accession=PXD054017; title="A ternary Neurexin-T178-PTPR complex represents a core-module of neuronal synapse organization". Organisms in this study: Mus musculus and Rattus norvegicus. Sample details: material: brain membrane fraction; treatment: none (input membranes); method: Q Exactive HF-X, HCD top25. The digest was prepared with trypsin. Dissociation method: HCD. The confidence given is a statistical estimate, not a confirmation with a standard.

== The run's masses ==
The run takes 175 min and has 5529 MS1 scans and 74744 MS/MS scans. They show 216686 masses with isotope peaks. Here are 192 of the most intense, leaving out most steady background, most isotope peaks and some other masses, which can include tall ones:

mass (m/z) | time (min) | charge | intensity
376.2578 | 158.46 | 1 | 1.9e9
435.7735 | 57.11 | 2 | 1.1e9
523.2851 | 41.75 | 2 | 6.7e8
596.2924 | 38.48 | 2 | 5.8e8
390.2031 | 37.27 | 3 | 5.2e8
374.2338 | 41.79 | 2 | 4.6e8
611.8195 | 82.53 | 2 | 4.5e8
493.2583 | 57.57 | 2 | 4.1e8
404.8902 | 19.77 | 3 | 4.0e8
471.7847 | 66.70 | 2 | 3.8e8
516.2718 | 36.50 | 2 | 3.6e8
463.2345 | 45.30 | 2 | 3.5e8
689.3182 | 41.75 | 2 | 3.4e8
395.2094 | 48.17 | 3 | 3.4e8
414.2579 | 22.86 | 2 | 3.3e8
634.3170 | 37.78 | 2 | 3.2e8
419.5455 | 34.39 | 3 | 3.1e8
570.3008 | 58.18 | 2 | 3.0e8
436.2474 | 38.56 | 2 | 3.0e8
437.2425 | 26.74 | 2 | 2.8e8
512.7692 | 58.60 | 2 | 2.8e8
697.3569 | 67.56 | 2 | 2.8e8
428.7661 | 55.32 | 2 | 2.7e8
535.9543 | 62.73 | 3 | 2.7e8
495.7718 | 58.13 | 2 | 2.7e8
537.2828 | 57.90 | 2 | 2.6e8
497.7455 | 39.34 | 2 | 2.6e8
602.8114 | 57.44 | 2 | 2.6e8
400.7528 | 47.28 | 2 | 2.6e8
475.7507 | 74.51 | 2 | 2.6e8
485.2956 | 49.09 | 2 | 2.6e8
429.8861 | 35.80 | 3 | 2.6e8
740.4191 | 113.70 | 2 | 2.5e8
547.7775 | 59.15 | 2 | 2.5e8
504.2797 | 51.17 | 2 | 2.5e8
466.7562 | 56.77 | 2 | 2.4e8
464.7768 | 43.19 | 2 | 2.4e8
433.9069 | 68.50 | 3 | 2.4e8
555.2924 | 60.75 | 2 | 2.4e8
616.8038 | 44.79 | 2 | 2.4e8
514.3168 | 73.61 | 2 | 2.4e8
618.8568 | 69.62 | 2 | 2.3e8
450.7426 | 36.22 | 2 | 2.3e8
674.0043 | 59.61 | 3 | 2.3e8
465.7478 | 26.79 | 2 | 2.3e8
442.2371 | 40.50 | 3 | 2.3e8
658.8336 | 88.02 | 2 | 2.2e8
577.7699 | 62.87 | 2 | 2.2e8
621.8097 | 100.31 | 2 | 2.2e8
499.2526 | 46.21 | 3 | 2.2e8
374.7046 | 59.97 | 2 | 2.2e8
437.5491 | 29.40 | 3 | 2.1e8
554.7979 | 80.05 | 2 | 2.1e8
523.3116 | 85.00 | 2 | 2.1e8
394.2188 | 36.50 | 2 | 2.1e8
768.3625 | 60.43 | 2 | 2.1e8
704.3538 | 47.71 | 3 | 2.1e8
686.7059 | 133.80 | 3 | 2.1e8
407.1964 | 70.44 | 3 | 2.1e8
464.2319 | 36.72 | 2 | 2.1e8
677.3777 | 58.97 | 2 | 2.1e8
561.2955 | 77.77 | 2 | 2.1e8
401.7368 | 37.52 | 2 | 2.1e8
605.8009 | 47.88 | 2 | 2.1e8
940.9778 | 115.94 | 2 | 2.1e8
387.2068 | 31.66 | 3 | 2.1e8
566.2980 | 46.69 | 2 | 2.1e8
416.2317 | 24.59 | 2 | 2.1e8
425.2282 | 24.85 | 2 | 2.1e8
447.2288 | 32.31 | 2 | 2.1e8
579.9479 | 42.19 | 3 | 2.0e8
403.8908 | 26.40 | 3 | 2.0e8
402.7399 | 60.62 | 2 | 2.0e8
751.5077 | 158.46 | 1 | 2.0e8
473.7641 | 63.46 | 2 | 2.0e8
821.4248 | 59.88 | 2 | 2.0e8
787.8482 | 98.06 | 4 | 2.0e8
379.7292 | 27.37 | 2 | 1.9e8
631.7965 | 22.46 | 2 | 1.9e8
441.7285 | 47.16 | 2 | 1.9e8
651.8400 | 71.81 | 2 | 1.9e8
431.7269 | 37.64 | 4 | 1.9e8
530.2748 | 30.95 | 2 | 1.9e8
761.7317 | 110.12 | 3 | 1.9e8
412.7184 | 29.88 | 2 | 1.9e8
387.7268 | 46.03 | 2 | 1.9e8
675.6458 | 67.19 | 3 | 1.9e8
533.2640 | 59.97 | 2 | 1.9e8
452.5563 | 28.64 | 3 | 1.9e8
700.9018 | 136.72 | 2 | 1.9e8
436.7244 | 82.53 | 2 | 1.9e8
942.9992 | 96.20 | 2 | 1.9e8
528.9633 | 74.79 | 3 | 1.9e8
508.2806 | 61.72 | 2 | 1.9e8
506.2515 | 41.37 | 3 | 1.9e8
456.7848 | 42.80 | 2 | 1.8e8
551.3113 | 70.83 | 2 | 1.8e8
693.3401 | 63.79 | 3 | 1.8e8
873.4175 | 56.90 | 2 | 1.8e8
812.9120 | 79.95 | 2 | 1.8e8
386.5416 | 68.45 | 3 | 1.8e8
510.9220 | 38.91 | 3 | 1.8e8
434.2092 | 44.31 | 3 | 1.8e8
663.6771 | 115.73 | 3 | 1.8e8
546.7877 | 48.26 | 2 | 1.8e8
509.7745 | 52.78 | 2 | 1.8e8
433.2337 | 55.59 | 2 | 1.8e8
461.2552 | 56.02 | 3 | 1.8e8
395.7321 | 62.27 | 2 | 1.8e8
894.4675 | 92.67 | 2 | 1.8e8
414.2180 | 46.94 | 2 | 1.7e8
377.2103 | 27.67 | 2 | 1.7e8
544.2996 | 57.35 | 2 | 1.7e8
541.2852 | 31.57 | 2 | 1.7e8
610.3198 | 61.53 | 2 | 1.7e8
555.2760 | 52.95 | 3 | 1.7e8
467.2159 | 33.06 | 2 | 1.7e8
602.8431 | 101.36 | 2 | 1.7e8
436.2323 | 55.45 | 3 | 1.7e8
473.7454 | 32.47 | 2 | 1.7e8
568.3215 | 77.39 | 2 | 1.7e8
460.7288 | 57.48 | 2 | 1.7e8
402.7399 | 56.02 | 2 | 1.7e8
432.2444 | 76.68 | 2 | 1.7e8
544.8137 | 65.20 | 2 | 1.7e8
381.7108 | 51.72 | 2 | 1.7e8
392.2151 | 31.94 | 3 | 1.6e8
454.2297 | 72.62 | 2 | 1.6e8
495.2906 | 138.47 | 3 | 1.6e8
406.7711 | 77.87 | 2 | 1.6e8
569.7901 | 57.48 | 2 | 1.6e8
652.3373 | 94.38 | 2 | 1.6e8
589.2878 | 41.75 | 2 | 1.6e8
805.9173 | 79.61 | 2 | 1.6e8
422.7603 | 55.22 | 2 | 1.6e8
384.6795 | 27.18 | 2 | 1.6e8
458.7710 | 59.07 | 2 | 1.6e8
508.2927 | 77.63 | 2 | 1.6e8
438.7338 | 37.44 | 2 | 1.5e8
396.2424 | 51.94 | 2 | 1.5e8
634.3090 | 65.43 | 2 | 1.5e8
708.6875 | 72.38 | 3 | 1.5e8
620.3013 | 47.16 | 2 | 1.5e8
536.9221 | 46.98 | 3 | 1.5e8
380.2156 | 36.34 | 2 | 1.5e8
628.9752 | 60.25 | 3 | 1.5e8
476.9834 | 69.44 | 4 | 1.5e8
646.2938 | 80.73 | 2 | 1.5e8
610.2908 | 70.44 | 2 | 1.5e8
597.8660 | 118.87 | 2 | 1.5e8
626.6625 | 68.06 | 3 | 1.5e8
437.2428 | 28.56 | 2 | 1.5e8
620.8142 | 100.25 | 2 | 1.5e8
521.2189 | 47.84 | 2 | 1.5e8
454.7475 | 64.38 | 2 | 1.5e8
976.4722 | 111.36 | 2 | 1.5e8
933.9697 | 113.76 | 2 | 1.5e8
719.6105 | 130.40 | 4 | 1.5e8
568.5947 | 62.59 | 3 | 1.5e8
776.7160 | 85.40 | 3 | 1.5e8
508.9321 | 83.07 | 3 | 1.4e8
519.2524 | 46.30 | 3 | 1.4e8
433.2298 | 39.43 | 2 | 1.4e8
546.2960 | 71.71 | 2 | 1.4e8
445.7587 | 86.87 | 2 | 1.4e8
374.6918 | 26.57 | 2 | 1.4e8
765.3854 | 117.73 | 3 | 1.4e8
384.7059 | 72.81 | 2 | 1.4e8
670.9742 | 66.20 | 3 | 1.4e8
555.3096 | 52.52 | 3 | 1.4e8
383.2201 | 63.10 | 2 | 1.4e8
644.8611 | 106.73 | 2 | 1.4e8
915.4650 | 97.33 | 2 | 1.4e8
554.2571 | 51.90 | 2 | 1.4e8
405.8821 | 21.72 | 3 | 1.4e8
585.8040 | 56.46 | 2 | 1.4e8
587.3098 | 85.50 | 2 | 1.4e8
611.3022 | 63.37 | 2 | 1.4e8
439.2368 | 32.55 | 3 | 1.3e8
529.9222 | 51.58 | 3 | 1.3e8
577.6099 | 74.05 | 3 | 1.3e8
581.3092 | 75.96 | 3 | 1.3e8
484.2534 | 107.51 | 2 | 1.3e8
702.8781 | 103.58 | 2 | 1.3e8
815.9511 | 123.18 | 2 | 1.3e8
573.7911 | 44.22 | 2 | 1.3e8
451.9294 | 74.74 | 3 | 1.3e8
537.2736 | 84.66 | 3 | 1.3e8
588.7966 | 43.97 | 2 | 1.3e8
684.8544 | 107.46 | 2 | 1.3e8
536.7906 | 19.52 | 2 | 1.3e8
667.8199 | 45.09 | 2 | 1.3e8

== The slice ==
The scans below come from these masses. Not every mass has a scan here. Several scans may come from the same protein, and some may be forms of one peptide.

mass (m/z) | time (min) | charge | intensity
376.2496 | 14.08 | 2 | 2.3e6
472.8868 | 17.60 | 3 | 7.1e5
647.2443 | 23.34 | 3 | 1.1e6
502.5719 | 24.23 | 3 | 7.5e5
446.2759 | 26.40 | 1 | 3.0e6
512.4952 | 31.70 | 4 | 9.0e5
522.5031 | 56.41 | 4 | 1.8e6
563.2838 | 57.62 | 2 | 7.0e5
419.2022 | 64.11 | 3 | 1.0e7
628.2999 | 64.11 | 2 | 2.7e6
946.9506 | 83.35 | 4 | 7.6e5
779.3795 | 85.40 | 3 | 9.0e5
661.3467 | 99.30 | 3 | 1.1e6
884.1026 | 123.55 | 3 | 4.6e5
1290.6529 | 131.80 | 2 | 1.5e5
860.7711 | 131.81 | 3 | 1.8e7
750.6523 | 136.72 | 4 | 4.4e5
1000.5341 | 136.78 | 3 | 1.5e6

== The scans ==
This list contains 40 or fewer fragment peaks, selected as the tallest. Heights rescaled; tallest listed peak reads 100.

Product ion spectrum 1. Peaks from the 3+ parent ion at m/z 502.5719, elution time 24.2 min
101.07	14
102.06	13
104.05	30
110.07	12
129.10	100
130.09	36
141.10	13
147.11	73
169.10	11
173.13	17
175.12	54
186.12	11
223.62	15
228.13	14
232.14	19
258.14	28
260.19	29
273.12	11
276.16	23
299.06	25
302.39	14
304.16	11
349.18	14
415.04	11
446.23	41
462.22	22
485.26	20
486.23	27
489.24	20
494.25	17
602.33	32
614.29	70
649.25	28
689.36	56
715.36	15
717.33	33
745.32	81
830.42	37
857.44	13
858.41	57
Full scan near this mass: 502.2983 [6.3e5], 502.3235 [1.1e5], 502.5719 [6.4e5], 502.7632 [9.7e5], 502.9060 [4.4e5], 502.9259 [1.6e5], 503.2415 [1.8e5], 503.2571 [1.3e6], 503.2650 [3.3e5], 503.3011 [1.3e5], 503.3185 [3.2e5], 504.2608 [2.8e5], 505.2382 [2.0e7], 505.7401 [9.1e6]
Best hit: GKDSTC[Carbamidomethyl]PASVGPSSR (0.99)
From: BTB/POZ domain-containing protein 8 (Btbd8, D3YUB6)
Peaks accounted for: 175.12 is y(1) | 349.18 is y(3) | 446.23 is y(4) | 223.62 is y(4) 2+ | 602.33 is y(6) | 689.36 is y(7) | 857.44 is y(9) | 186.12 is b(2) | 649.25 is b(6) | 486.23 is y(5)-NH3 | 169.10 is b(2)-NH3 | 258.14 is internal-ASV

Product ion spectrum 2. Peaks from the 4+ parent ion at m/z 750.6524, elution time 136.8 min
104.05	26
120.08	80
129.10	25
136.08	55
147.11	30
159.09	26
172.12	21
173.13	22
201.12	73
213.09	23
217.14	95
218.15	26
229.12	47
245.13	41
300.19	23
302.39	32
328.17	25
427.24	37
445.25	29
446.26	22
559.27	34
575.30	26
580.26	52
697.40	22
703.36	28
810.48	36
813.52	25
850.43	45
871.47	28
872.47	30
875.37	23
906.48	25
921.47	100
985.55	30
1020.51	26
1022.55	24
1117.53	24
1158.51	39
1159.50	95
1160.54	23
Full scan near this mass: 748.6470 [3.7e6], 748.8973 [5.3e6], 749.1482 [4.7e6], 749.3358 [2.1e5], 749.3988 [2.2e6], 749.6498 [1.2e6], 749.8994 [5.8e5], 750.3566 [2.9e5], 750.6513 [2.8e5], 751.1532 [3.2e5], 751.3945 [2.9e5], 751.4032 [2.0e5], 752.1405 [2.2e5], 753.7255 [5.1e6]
Best hit: MITVVYGPDLVNISHLNLVAFQEEVAK (0.90)
From: 1-phosphatidylinositol 4,5-bisphosphate phosphodiesterase beta-1 (Plcb1, Q9Z1B3)
Peaks accounted for: 147.11 is y(1) | 218.15 is y(2) | 446.26 is y(4) | 575.30 is y(5) | 703.36 is y(6) | 850.43 is y(7) | 921.47 is y(8) | 1020.51 is y(9) | 906.48 is y(16) 2+ | 245.13 is b(2) | 445.25 is b(4) | 129.10 is y(1)-H2O | 201.12 is y(2)-NH3 | 300.19 is y(3)-NH3 | 328.17 is b(3)-H2O | 427.24 is b(4)-H2O | 217.14 is a(2) | 213.09 is internal-PD | 229.12 is internal-DL | 104.05 is imm M | 120.08 is imm F | 136.08 is imm Y

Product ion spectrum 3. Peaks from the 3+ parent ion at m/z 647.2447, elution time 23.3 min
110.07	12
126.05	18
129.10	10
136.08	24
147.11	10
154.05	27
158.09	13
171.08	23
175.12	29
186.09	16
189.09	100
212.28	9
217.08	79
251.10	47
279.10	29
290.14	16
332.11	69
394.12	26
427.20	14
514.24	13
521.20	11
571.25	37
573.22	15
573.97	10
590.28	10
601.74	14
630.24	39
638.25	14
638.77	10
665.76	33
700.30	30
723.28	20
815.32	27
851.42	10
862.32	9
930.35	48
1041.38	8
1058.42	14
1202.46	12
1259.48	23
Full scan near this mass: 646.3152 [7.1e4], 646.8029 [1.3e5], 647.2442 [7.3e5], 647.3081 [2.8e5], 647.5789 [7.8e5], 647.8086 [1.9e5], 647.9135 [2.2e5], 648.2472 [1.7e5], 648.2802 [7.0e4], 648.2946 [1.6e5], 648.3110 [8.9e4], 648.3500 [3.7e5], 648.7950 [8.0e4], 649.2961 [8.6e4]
Best hit: SEDYDAGGSQDDEGSHDR (0.99)
From: BTB/POZ domain-containing protein 8 (Btbd8, D3YUB6)
Peaks accounted for: 175.12 is y(1) | 290.14 is y(2) | 427.20 is y(3) | 514.24 is y(4) | 571.25 is y(5) | 700.30 is y(6) | 815.32 is y(7) | 930.35 is y(8) | 1058.42 is y(9) | 573.22 is y(10) 2+ | 1202.46 is y(11) | 601.74 is y(11) 2+ | 1259.48 is y(12) | 630.24 is y(12) 2+ | 665.76 is y(13) 2+ | 723.28 is y(14) 2+ | 862.32 is y(16) 2+ | 217.08 is b(2) | 332.11 is b(3) | 158.09 is y(1)-NH3 | 1041.38 is y(9)-NH3 | 521.20 is y(9)-NH3 2+ | 189.09 is a(2) | 186.09 is internal-AGG | 251.10 is internal-DY-CO | 279.10 is internal-DY | 394.12 is internal-DYD | 110.07 is imm H | 136.08 is imm Y

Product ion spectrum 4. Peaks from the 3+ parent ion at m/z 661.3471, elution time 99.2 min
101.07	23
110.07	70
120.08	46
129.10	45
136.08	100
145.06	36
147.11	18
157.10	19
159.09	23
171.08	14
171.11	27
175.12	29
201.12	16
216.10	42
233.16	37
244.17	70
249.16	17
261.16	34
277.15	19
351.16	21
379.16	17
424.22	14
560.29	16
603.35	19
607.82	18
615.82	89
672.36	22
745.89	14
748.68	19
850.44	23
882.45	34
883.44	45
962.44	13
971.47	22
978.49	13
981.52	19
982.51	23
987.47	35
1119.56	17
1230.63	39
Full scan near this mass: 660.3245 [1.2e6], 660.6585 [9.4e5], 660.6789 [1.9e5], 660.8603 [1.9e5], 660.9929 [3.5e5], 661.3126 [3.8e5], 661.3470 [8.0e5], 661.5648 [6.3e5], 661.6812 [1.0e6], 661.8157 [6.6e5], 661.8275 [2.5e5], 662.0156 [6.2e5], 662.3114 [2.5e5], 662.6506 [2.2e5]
Best hit: SGAYLFLPDSEAKPYVPK (0.99)
From: Alpha-mannosidase 2x (Man2a2, Q8BRK9)
Peaks accounted for: 147.11 is y(1) | 244.17 is y(2) | 603.35 is y(5) | 1230.63 is y(11) | 615.82 is y(11) 2+ | 672.36 is y(12) 2+ | 745.89 is y(13) 2+ | 145.06 is b(2) | 216.10 is b(3) | 379.16 is b(4) | 129.10 is y(1)-H2O | 351.16 is a(4) | 233.16 is internal-LF-CO | 249.16 is internal-YL-CO | 261.16 is internal-LF | 277.15 is internal-YL | 424.22 is internal-YLF | 120.08 is imm F | 136.08 is imm Y

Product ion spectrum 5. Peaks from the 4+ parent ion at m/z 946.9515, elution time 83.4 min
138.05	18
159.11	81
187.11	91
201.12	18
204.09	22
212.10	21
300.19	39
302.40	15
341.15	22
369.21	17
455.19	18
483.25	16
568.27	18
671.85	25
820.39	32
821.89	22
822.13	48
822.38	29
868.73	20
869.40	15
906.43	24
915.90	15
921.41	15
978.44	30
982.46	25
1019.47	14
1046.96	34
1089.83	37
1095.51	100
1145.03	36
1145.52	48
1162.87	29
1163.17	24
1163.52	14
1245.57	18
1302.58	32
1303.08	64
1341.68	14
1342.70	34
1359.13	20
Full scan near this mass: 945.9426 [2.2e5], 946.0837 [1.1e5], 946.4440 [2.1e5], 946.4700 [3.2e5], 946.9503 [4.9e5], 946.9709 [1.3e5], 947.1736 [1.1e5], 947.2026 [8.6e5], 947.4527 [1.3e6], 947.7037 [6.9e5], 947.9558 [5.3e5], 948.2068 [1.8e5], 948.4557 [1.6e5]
Best hit: SVISNPNENLINSNPVHNSDSANTEQAYLSDRER (0.90)
From: BTB/POZ domain-containing protein 8 (Btbd8, D3YUB6)
Peaks accounted for: 820.39 is y(14) 2+ | 921.41 is y(16) 2+ | 978.44 is y(17) 2+ | 1046.96 is y(18) 2+ | 1145.03 is y(20) 2+ | 1245.57 is y(22) 2+ | 1302.58 is y(23) 2+ | 868.73 is y(23) 3+ | 1359.13 is y(24) 2+ | 906.43 is y(24) 3+ | 1095.51 is y(29) 3+ | 187.11 is b(2) | 300.19 is b(3) | 369.21 is b(4)-H2O | 483.25 is b(5)-H2O | 159.11 is a(2) | 201.12 is internal-IS | 212.10 is internal-NP | 341.15 is internal-PNE | 455.19 is internal-NPNE | 568.27 is internal-PNENL | 1145.52 is y(20) 2+ M+1 | 1303.08 is y(23) 2+ M+1

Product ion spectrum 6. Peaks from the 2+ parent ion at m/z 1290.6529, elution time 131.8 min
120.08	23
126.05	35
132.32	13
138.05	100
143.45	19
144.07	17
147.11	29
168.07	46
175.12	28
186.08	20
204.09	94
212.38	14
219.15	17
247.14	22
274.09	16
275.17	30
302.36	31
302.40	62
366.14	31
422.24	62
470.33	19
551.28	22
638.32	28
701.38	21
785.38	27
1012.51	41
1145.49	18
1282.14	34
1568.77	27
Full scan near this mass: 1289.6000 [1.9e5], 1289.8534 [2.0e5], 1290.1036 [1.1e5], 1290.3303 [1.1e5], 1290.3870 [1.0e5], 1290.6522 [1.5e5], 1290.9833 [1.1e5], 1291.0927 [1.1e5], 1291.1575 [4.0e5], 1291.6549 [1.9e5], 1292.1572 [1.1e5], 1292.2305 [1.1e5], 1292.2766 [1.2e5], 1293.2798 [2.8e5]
Best hit: VFLNNLC[Carbamidomethyl]PRPEIDNIFSEFGAK (0.90)
From: 1-phosphatidylinositol 4,5-bisphosphate phosphodiesterase beta-1 (Plcb1, Q9Z1B3)
Peaks accounted for: 147.11 is y(1) | 275.17 is y(3) | 422.24 is y(4) | 551.28 is y(5) | 638.32 is y(6) | 785.38 is y(7) | 1012.51 is y(9) | 247.14 is b(2) | 1568.77 is b(13) | 219.15 is a(2) | 1282.14 is p-NH3 2+ | 120.08 is imm F

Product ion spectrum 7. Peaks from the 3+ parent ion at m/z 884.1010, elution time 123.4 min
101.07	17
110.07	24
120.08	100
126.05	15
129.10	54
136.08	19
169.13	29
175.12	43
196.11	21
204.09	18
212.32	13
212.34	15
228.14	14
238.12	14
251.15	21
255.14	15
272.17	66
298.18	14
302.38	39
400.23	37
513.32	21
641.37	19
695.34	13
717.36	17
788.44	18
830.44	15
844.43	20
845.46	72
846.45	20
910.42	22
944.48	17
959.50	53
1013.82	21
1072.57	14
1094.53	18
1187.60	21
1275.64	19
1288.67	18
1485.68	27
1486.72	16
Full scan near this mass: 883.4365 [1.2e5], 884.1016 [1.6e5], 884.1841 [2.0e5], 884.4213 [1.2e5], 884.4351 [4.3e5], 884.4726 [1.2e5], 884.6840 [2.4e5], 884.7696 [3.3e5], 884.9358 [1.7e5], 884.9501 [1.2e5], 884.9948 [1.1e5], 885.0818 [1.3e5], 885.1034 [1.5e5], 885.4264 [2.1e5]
Best hit: IHTDIDSQGTFFTDLNGFQIQPR (0.99)
From: Alpha-mannosidase 2x (Man2a2, Q8BRK9)
Peaks accounted for: 175.12 is y(1) | 272.17 is y(2) | 400.23 is y(3) | 513.32 is y(4) | 641.37 is y(5) | 788.44 is y(6) | 845.46 is y(7) | 959.50 is y(8) | 1072.57 is y(9) | 1187.60 is y(10) | 1288.67 is y(11) | 251.15 is b(2) | 695.34 is b(6) | 910.42 is b(8) | 255.14 is y(2)-NH3 | 228.14 is internal-LN | 101.07 is imm Q | 110.07 is imm H | 120.08 is imm F | 846.45 is y(7) M+1

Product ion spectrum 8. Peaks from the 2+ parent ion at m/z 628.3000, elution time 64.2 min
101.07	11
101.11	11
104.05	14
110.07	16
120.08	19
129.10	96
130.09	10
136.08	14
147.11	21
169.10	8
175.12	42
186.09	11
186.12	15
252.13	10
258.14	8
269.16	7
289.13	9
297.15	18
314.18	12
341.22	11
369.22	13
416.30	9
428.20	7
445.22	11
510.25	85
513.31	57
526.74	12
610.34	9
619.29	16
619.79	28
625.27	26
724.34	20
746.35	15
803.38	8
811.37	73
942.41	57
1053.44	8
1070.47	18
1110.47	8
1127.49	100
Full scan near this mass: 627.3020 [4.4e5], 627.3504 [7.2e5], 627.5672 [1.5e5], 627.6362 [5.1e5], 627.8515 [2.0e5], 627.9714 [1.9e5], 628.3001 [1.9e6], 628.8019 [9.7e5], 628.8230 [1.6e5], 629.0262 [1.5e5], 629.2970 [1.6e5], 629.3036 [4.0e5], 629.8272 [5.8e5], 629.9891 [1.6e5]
Best hit: KGQMSVDGFMR (0.99)
From: 1-phosphatidylinositol 4,5-bisphosphate phosphodiesterase beta-1 (Plcb1, Q9Z1B3)
Peaks accounted for: 175.12 is y(1) | 510.25 is y(4) | 625.27 is y(5) | 724.34 is y(6) | 811.37 is y(7) | 942.41 is y(8) | 1070.47 is y(9) | 1127.49 is y(10) | 186.12 is b(2) | 314.18 is b(3) | 445.22 is b(4) | 746.35 is b(7) | 289.13 is y(2)-NH3 | 1053.44 is y(9)-NH3 | 526.74 is y(9)-H2O 2+ | 1110.47 is y(10)-NH3 | 169.10 is b(2)-NH3 | 297.15 is b(3)-NH3 | 428.20 is b(4)-NH3 | 101.11 is a(1) | 619.29 is p-H2O 2+ | 619.79 is p-NH3 2+ | 186.09 is internal-GQ | 101.07 is imm Q | 104.05 is imm M | 120.08 is imm F

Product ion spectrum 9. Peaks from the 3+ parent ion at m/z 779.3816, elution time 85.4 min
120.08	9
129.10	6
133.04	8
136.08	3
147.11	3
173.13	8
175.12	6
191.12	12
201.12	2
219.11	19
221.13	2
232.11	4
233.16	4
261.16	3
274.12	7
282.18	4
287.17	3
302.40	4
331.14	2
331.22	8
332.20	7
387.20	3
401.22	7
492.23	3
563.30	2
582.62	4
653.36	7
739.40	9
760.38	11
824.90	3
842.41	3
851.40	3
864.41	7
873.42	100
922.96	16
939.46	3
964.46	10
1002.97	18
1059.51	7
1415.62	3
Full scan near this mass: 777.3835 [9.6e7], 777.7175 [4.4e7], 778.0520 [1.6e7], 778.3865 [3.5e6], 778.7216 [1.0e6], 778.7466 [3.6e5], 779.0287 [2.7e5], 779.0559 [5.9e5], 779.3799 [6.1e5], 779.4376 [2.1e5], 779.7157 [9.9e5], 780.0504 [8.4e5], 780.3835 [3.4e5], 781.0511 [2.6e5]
Best hit: AFLC[Carbamidomethyl]VPEGTSSTLNPTQSDRR (0.90)
From: BTB/POZ domain-containing protein 8 (Btbd8, D3YUB6)
Peaks accounted for: 175.12 is y(1) | 331.22 is y(2) | 760.38 is y(14) 2+ | 824.90 is y(15) 2+ | 873.42 is y(16) 2+ | 922.96 is y(17) 2+ | 1002.97 is y(18) 2+ | 1059.51 is y(19) 2+ | 219.11 is b(2) | 332.20 is b(3) | 492.23 is b(4) | 842.41 is y(7)-NH3 | 864.41 is y(16)-H2O 2+ | 191.12 is a(2) | 233.16 is internal-FL-CO | 261.16 is internal-FL | 274.12 is internal-LC[Carbamidomethyl] | 120.08 is imm F | 133.04 is imm C(cam)

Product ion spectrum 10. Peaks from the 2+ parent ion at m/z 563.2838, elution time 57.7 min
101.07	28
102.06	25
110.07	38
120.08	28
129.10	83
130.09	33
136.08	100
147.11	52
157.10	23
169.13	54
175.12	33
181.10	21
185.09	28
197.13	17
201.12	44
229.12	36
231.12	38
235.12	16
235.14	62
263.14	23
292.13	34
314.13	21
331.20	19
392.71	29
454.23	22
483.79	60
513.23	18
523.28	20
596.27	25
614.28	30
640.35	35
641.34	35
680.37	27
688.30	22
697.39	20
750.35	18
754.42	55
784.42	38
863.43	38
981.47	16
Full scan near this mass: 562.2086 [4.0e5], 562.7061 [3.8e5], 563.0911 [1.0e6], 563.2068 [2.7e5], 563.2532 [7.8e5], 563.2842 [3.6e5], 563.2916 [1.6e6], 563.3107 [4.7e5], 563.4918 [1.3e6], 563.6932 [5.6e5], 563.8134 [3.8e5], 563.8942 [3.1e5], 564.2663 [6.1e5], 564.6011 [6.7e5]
Best hit: unknown

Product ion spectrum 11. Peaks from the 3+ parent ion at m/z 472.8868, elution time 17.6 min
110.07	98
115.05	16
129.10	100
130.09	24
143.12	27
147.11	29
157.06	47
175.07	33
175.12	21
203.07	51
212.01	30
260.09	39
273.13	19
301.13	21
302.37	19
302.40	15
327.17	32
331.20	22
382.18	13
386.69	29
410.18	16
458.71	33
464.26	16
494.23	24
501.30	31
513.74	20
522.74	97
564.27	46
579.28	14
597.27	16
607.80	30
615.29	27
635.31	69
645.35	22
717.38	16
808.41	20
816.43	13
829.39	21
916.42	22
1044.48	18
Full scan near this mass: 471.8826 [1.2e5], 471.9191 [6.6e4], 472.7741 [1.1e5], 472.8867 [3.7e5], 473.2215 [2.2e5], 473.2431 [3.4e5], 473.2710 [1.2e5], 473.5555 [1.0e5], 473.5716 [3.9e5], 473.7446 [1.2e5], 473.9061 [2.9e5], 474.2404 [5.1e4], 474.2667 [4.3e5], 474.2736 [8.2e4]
Best hit: SDGLGASGHASSTNR (0.99)
From: BTB/POZ domain-containing protein 8 (Btbd8, D3YUB6)
Peaks accounted for: 175.12 is y(1) | 564.27 is y(5) | 635.31 is y(6) | 386.69 is y(7) 2+ | 829.39 is y(8) | 916.42 is y(9) | 458.71 is y(9) 2+ | 494.23 is y(10) 2+ | 1044.48 is y(11) | 522.74 is y(11) 2+ | 579.28 is y(12) 2+ | 607.80 is y(13) 2+ | 203.07 is b(2) | 260.09 is b(3) | 513.74 is y(11)-H2O 2+ | 175.07 is a(2) | 110.07 is imm H

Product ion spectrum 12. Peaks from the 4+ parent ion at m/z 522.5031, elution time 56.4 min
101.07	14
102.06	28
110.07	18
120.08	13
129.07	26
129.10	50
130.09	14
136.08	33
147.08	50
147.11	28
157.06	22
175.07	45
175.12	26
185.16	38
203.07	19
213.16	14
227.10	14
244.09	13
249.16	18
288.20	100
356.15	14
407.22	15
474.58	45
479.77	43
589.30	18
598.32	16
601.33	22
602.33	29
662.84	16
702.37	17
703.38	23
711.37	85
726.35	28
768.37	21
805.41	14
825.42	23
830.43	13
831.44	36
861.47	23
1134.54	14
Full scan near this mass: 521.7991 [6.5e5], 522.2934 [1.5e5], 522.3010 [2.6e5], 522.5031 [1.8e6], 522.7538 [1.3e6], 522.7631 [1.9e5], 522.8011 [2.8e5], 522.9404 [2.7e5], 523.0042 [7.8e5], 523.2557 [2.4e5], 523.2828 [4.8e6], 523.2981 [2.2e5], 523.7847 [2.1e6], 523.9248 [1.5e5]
Best hit: SSSDTSTPEELKVHEGDLR (0.99)
From: BTB/POZ domain-containing protein 8 (Btbd8, D3YUB6)
Peaks accounted for: 175.12 is y(1) | 288.20 is y(2) | 726.35 is y(6) | 825.42 is y(7) | 598.32 is y(10) 2+ | 662.84 is y(11) 2+ | 711.37 is y(12) 2+ | 474.58 is y(12) 3+ | 805.41 is y(14) 2+ | 175.07 is b(2) | 157.06 is b(2)-H2O | 244.09 is b(3)-H2O | 147.08 is a(2) | 203.07 is internal-SD | 227.10 is internal-PE | 356.15 is internal-PEE | 102.06 is imm E | 110.07 is imm H

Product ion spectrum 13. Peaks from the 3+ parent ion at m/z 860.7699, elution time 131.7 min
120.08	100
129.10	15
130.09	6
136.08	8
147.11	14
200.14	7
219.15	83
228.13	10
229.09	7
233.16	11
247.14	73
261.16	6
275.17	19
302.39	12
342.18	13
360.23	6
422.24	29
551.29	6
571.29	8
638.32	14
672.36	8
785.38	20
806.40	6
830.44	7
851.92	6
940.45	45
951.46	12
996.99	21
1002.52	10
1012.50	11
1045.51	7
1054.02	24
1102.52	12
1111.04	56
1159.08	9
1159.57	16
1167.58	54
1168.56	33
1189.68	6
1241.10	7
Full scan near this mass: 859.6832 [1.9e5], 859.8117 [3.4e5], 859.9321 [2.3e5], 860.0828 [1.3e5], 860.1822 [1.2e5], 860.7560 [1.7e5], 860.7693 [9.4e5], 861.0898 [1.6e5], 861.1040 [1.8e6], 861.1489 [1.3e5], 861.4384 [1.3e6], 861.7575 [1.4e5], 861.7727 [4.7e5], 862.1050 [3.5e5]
The same neutral mass as scan 6, at another charge and at about the same time. Recurring here: scan 6's b(2), y(1), y(3), y(4), y(5), y(6), y(7) and y(9).
Best hit: VFLNNLC[Carbamidomethyl]PRPEIDNIFSEFGAK (0.99)
From: 1-phosphatidylinositol 4,5-bisphosphate phosphodiesterase beta-1 (Plcb1, Q9Z1B3)
Peaks accounted for: 147.11 is y(1) | 275.17 is y(3) | 422.24 is y(4) | 551.29 is y(5) | 638.32 is y(6) | 785.38 is y(7) | 1012.50 is y(9) | 940.45 is y(16) 2+ | 996.99 is y(17) 2+ | 1054.02 is y(18) 2+ | 1111.04 is y(19) 2+ | 1167.58 is y(20) 2+ | 1241.10 is y(21) 2+ | 247.14 is b(2) | 360.23 is b(3) | 129.10 is y(1)-H2O | 130.09 is y(1)-NH3 | 200.14 is y(2)-H2O | 851.92 is y(15)-NH3 2+ | 1045.51 is y(18)-NH3 2+ | 1102.52 is y(19)-NH3 2+ | 1159.08 is y(20)-NH3 2+ | 571.29 is b(5)-NH3 | 219.15 is a(2) | 228.13 is internal-LN | 229.09 is internal-NN | 233.16 is internal-FL-CO | 261.16 is internal-FL | 342.18 is internal-LNN | 120.08 is imm F | 1159.57 is y(20)-NH3 2+ M+1

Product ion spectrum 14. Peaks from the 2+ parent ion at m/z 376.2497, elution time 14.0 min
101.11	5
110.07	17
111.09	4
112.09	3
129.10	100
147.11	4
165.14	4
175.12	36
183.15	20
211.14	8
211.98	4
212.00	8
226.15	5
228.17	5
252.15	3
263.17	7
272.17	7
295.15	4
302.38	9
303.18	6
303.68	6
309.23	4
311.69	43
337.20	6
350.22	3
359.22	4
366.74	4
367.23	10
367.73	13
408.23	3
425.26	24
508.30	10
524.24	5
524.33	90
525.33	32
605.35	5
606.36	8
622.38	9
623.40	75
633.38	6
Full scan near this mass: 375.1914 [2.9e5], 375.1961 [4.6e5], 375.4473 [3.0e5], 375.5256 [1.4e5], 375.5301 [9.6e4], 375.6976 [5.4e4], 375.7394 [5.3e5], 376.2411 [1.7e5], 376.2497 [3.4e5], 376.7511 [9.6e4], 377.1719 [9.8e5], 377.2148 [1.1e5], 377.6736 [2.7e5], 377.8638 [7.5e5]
Best hit: unknown

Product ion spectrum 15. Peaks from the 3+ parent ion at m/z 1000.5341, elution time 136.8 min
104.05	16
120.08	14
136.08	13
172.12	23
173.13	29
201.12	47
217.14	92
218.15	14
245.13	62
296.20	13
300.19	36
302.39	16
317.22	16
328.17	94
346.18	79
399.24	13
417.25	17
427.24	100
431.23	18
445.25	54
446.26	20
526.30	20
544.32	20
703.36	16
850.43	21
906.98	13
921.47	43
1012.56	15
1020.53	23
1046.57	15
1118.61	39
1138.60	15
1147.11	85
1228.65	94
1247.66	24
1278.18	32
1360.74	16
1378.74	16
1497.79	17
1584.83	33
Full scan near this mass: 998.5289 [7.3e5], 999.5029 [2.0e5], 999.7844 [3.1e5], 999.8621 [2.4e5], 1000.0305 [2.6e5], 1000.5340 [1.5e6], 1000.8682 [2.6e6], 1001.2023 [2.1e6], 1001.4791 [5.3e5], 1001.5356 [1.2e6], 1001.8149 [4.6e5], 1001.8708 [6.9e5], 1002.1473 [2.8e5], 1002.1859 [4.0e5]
The same neutral mass as scan 2, at another charge and at about the same time. Shared peaks include that scan's b(2), b(4), y(2), y(4), y(6), y(7) and y(8).
Best hit: MITVVYGPDLVNISHLNLVAFQEEVAK (0.99)
From: 1-phosphatidylinositol 4,5-bisphosphate phosphodiesterase beta-1 (Plcb1, Q9Z1B3)
Peaks accounted for: 218.15 is y(2) | 317.22 is y(3) | 446.26 is y(4) | 703.36 is y(6) | 850.43 is y(7) | 921.47 is y(8) | 1020.53 is y(9) | 1247.66 is y(11) | 1360.74 is y(12) | 1497.79 is y(13) | 1584.83 is y(14) | 1012.56 is y(18) 2+ | 1118.61 is y(20) 2+ | 1147.11 is y(21) 2+ | 1228.65 is y(22) 2+ | 1278.18 is y(23) 2+ | 245.13 is b(2) | 346.18 is b(3) | 445.25 is b(4) | 544.32 is b(5) | 201.12 is y(2)-NH3 | 300.19 is y(3)-NH3 | 1138.60 is y(21)-NH3 2+ | 328.17 is b(3)-H2O | 427.24 is b(4)-H2O | 526.30 is b(5)-H2O | 217.14 is a(2) | 417.25 is a(4) | 104.05 is imm M | 120.08 is imm F | 136.08 is imm Y

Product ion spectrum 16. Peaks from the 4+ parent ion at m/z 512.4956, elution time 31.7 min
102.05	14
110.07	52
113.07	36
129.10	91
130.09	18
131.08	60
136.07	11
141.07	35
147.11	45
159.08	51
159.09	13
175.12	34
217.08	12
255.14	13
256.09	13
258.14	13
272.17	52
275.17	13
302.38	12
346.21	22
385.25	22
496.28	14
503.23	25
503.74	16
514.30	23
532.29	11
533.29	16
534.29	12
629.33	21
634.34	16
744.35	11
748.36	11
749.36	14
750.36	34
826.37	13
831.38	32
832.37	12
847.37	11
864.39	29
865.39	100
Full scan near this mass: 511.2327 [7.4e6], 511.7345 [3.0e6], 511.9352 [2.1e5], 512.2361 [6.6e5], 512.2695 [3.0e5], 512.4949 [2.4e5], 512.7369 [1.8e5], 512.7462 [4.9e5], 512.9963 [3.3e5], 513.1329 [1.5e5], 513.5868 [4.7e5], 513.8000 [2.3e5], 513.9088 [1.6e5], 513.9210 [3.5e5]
Best hit: KQGGGDHQIHSASDDEIPR (0.90)
From: BTB/POZ domain-containing protein 8 (Btbd8, D3YUB6)
Peaks accounted for: 175.12 is y(1) | 272.17 is y(2) | 385.25 is y(3) | 514.30 is y(4) | 629.33 is y(5) | 744.35 is y(6) | 831.38 is y(7) | 255.14 is y(2)-NH3 | 496.28 is y(4)-H2O | 102.05 is imm E | 110.07 is imm H

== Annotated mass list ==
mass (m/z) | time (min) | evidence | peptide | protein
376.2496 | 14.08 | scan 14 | unassigned | -
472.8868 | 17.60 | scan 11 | SDGLGASGHASSTNR | Btbd8
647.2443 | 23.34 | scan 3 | SEDYDAGGSQDDEGSHDR | Btbd8
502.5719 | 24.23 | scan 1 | GKDSTC[Carbamidomethyl]PASVGPSSR | Btbd8
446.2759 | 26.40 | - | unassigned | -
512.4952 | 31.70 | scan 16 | KQGGGDHQIHSASDDEIPR | Btbd8
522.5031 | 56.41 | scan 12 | SSSDTSTPEELKVHEGDLR | Btbd8
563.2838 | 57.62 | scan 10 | unassigned | -
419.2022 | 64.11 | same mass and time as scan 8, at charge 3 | KGQMSVDGFMR | Plcb1
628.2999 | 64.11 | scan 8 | KGQMSVDGFMR | Plcb1
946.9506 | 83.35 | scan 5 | SVISNPNENLINSNPVHNSDSANTEQAYLSDRER | Btbd8
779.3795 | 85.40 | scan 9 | AFLC[Carbamidomethyl]VPEGTSSTLNPTQSDRR | Btbd8
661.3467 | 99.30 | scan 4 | SGAYLFLPDSEAKPYVPK | Man2a2
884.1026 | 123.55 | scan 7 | IHTDIDSQGTFFTDLNGFQIQPR | Man2a2
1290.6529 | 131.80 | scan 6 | VFLNNLC[Carbamidomethyl]PRPEIDNIFSEFGAK | Plcb1
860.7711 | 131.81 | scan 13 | VFLNNLC[Carbamidomethyl]PRPEIDNIFSEFGAK | Plcb1
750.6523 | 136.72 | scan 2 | MITVVYGPDLVNISHLNLVAFQEEVAK | Plcb1
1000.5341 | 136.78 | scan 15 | MITVVYGPDLVNISHLNLVAFQEEVAK | Plcb1

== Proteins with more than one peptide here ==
- Scans 1, 3, 5, 9, 11, 12 and 16: 7 peptides of BTB/POZ domain-containing protein 8 (Btbd8, D3YUB6). These scans cover residues 580-594, 704-718, 1056-1089, 1109-1129, 1226-1243, 1260-1278 and 1285-1303 of its 1751 residues.
- Scans 2, 6, 8, 13 and 15: 3 peptides of 1-phosphatidylinositol 4,5-bisphosphate phosphodiesterase beta-1 (Plcb1, Q9Z1B3). These scans cover residues 102-128, 214-235 and 287-297 of its 1216 residues.
- Scans 4 and 7: 2 peptides of Alpha-mannosidase 2x (Man2a2, Q8BRK9). These scans cover residues 811-828 and 888-910 of its 1152 residues.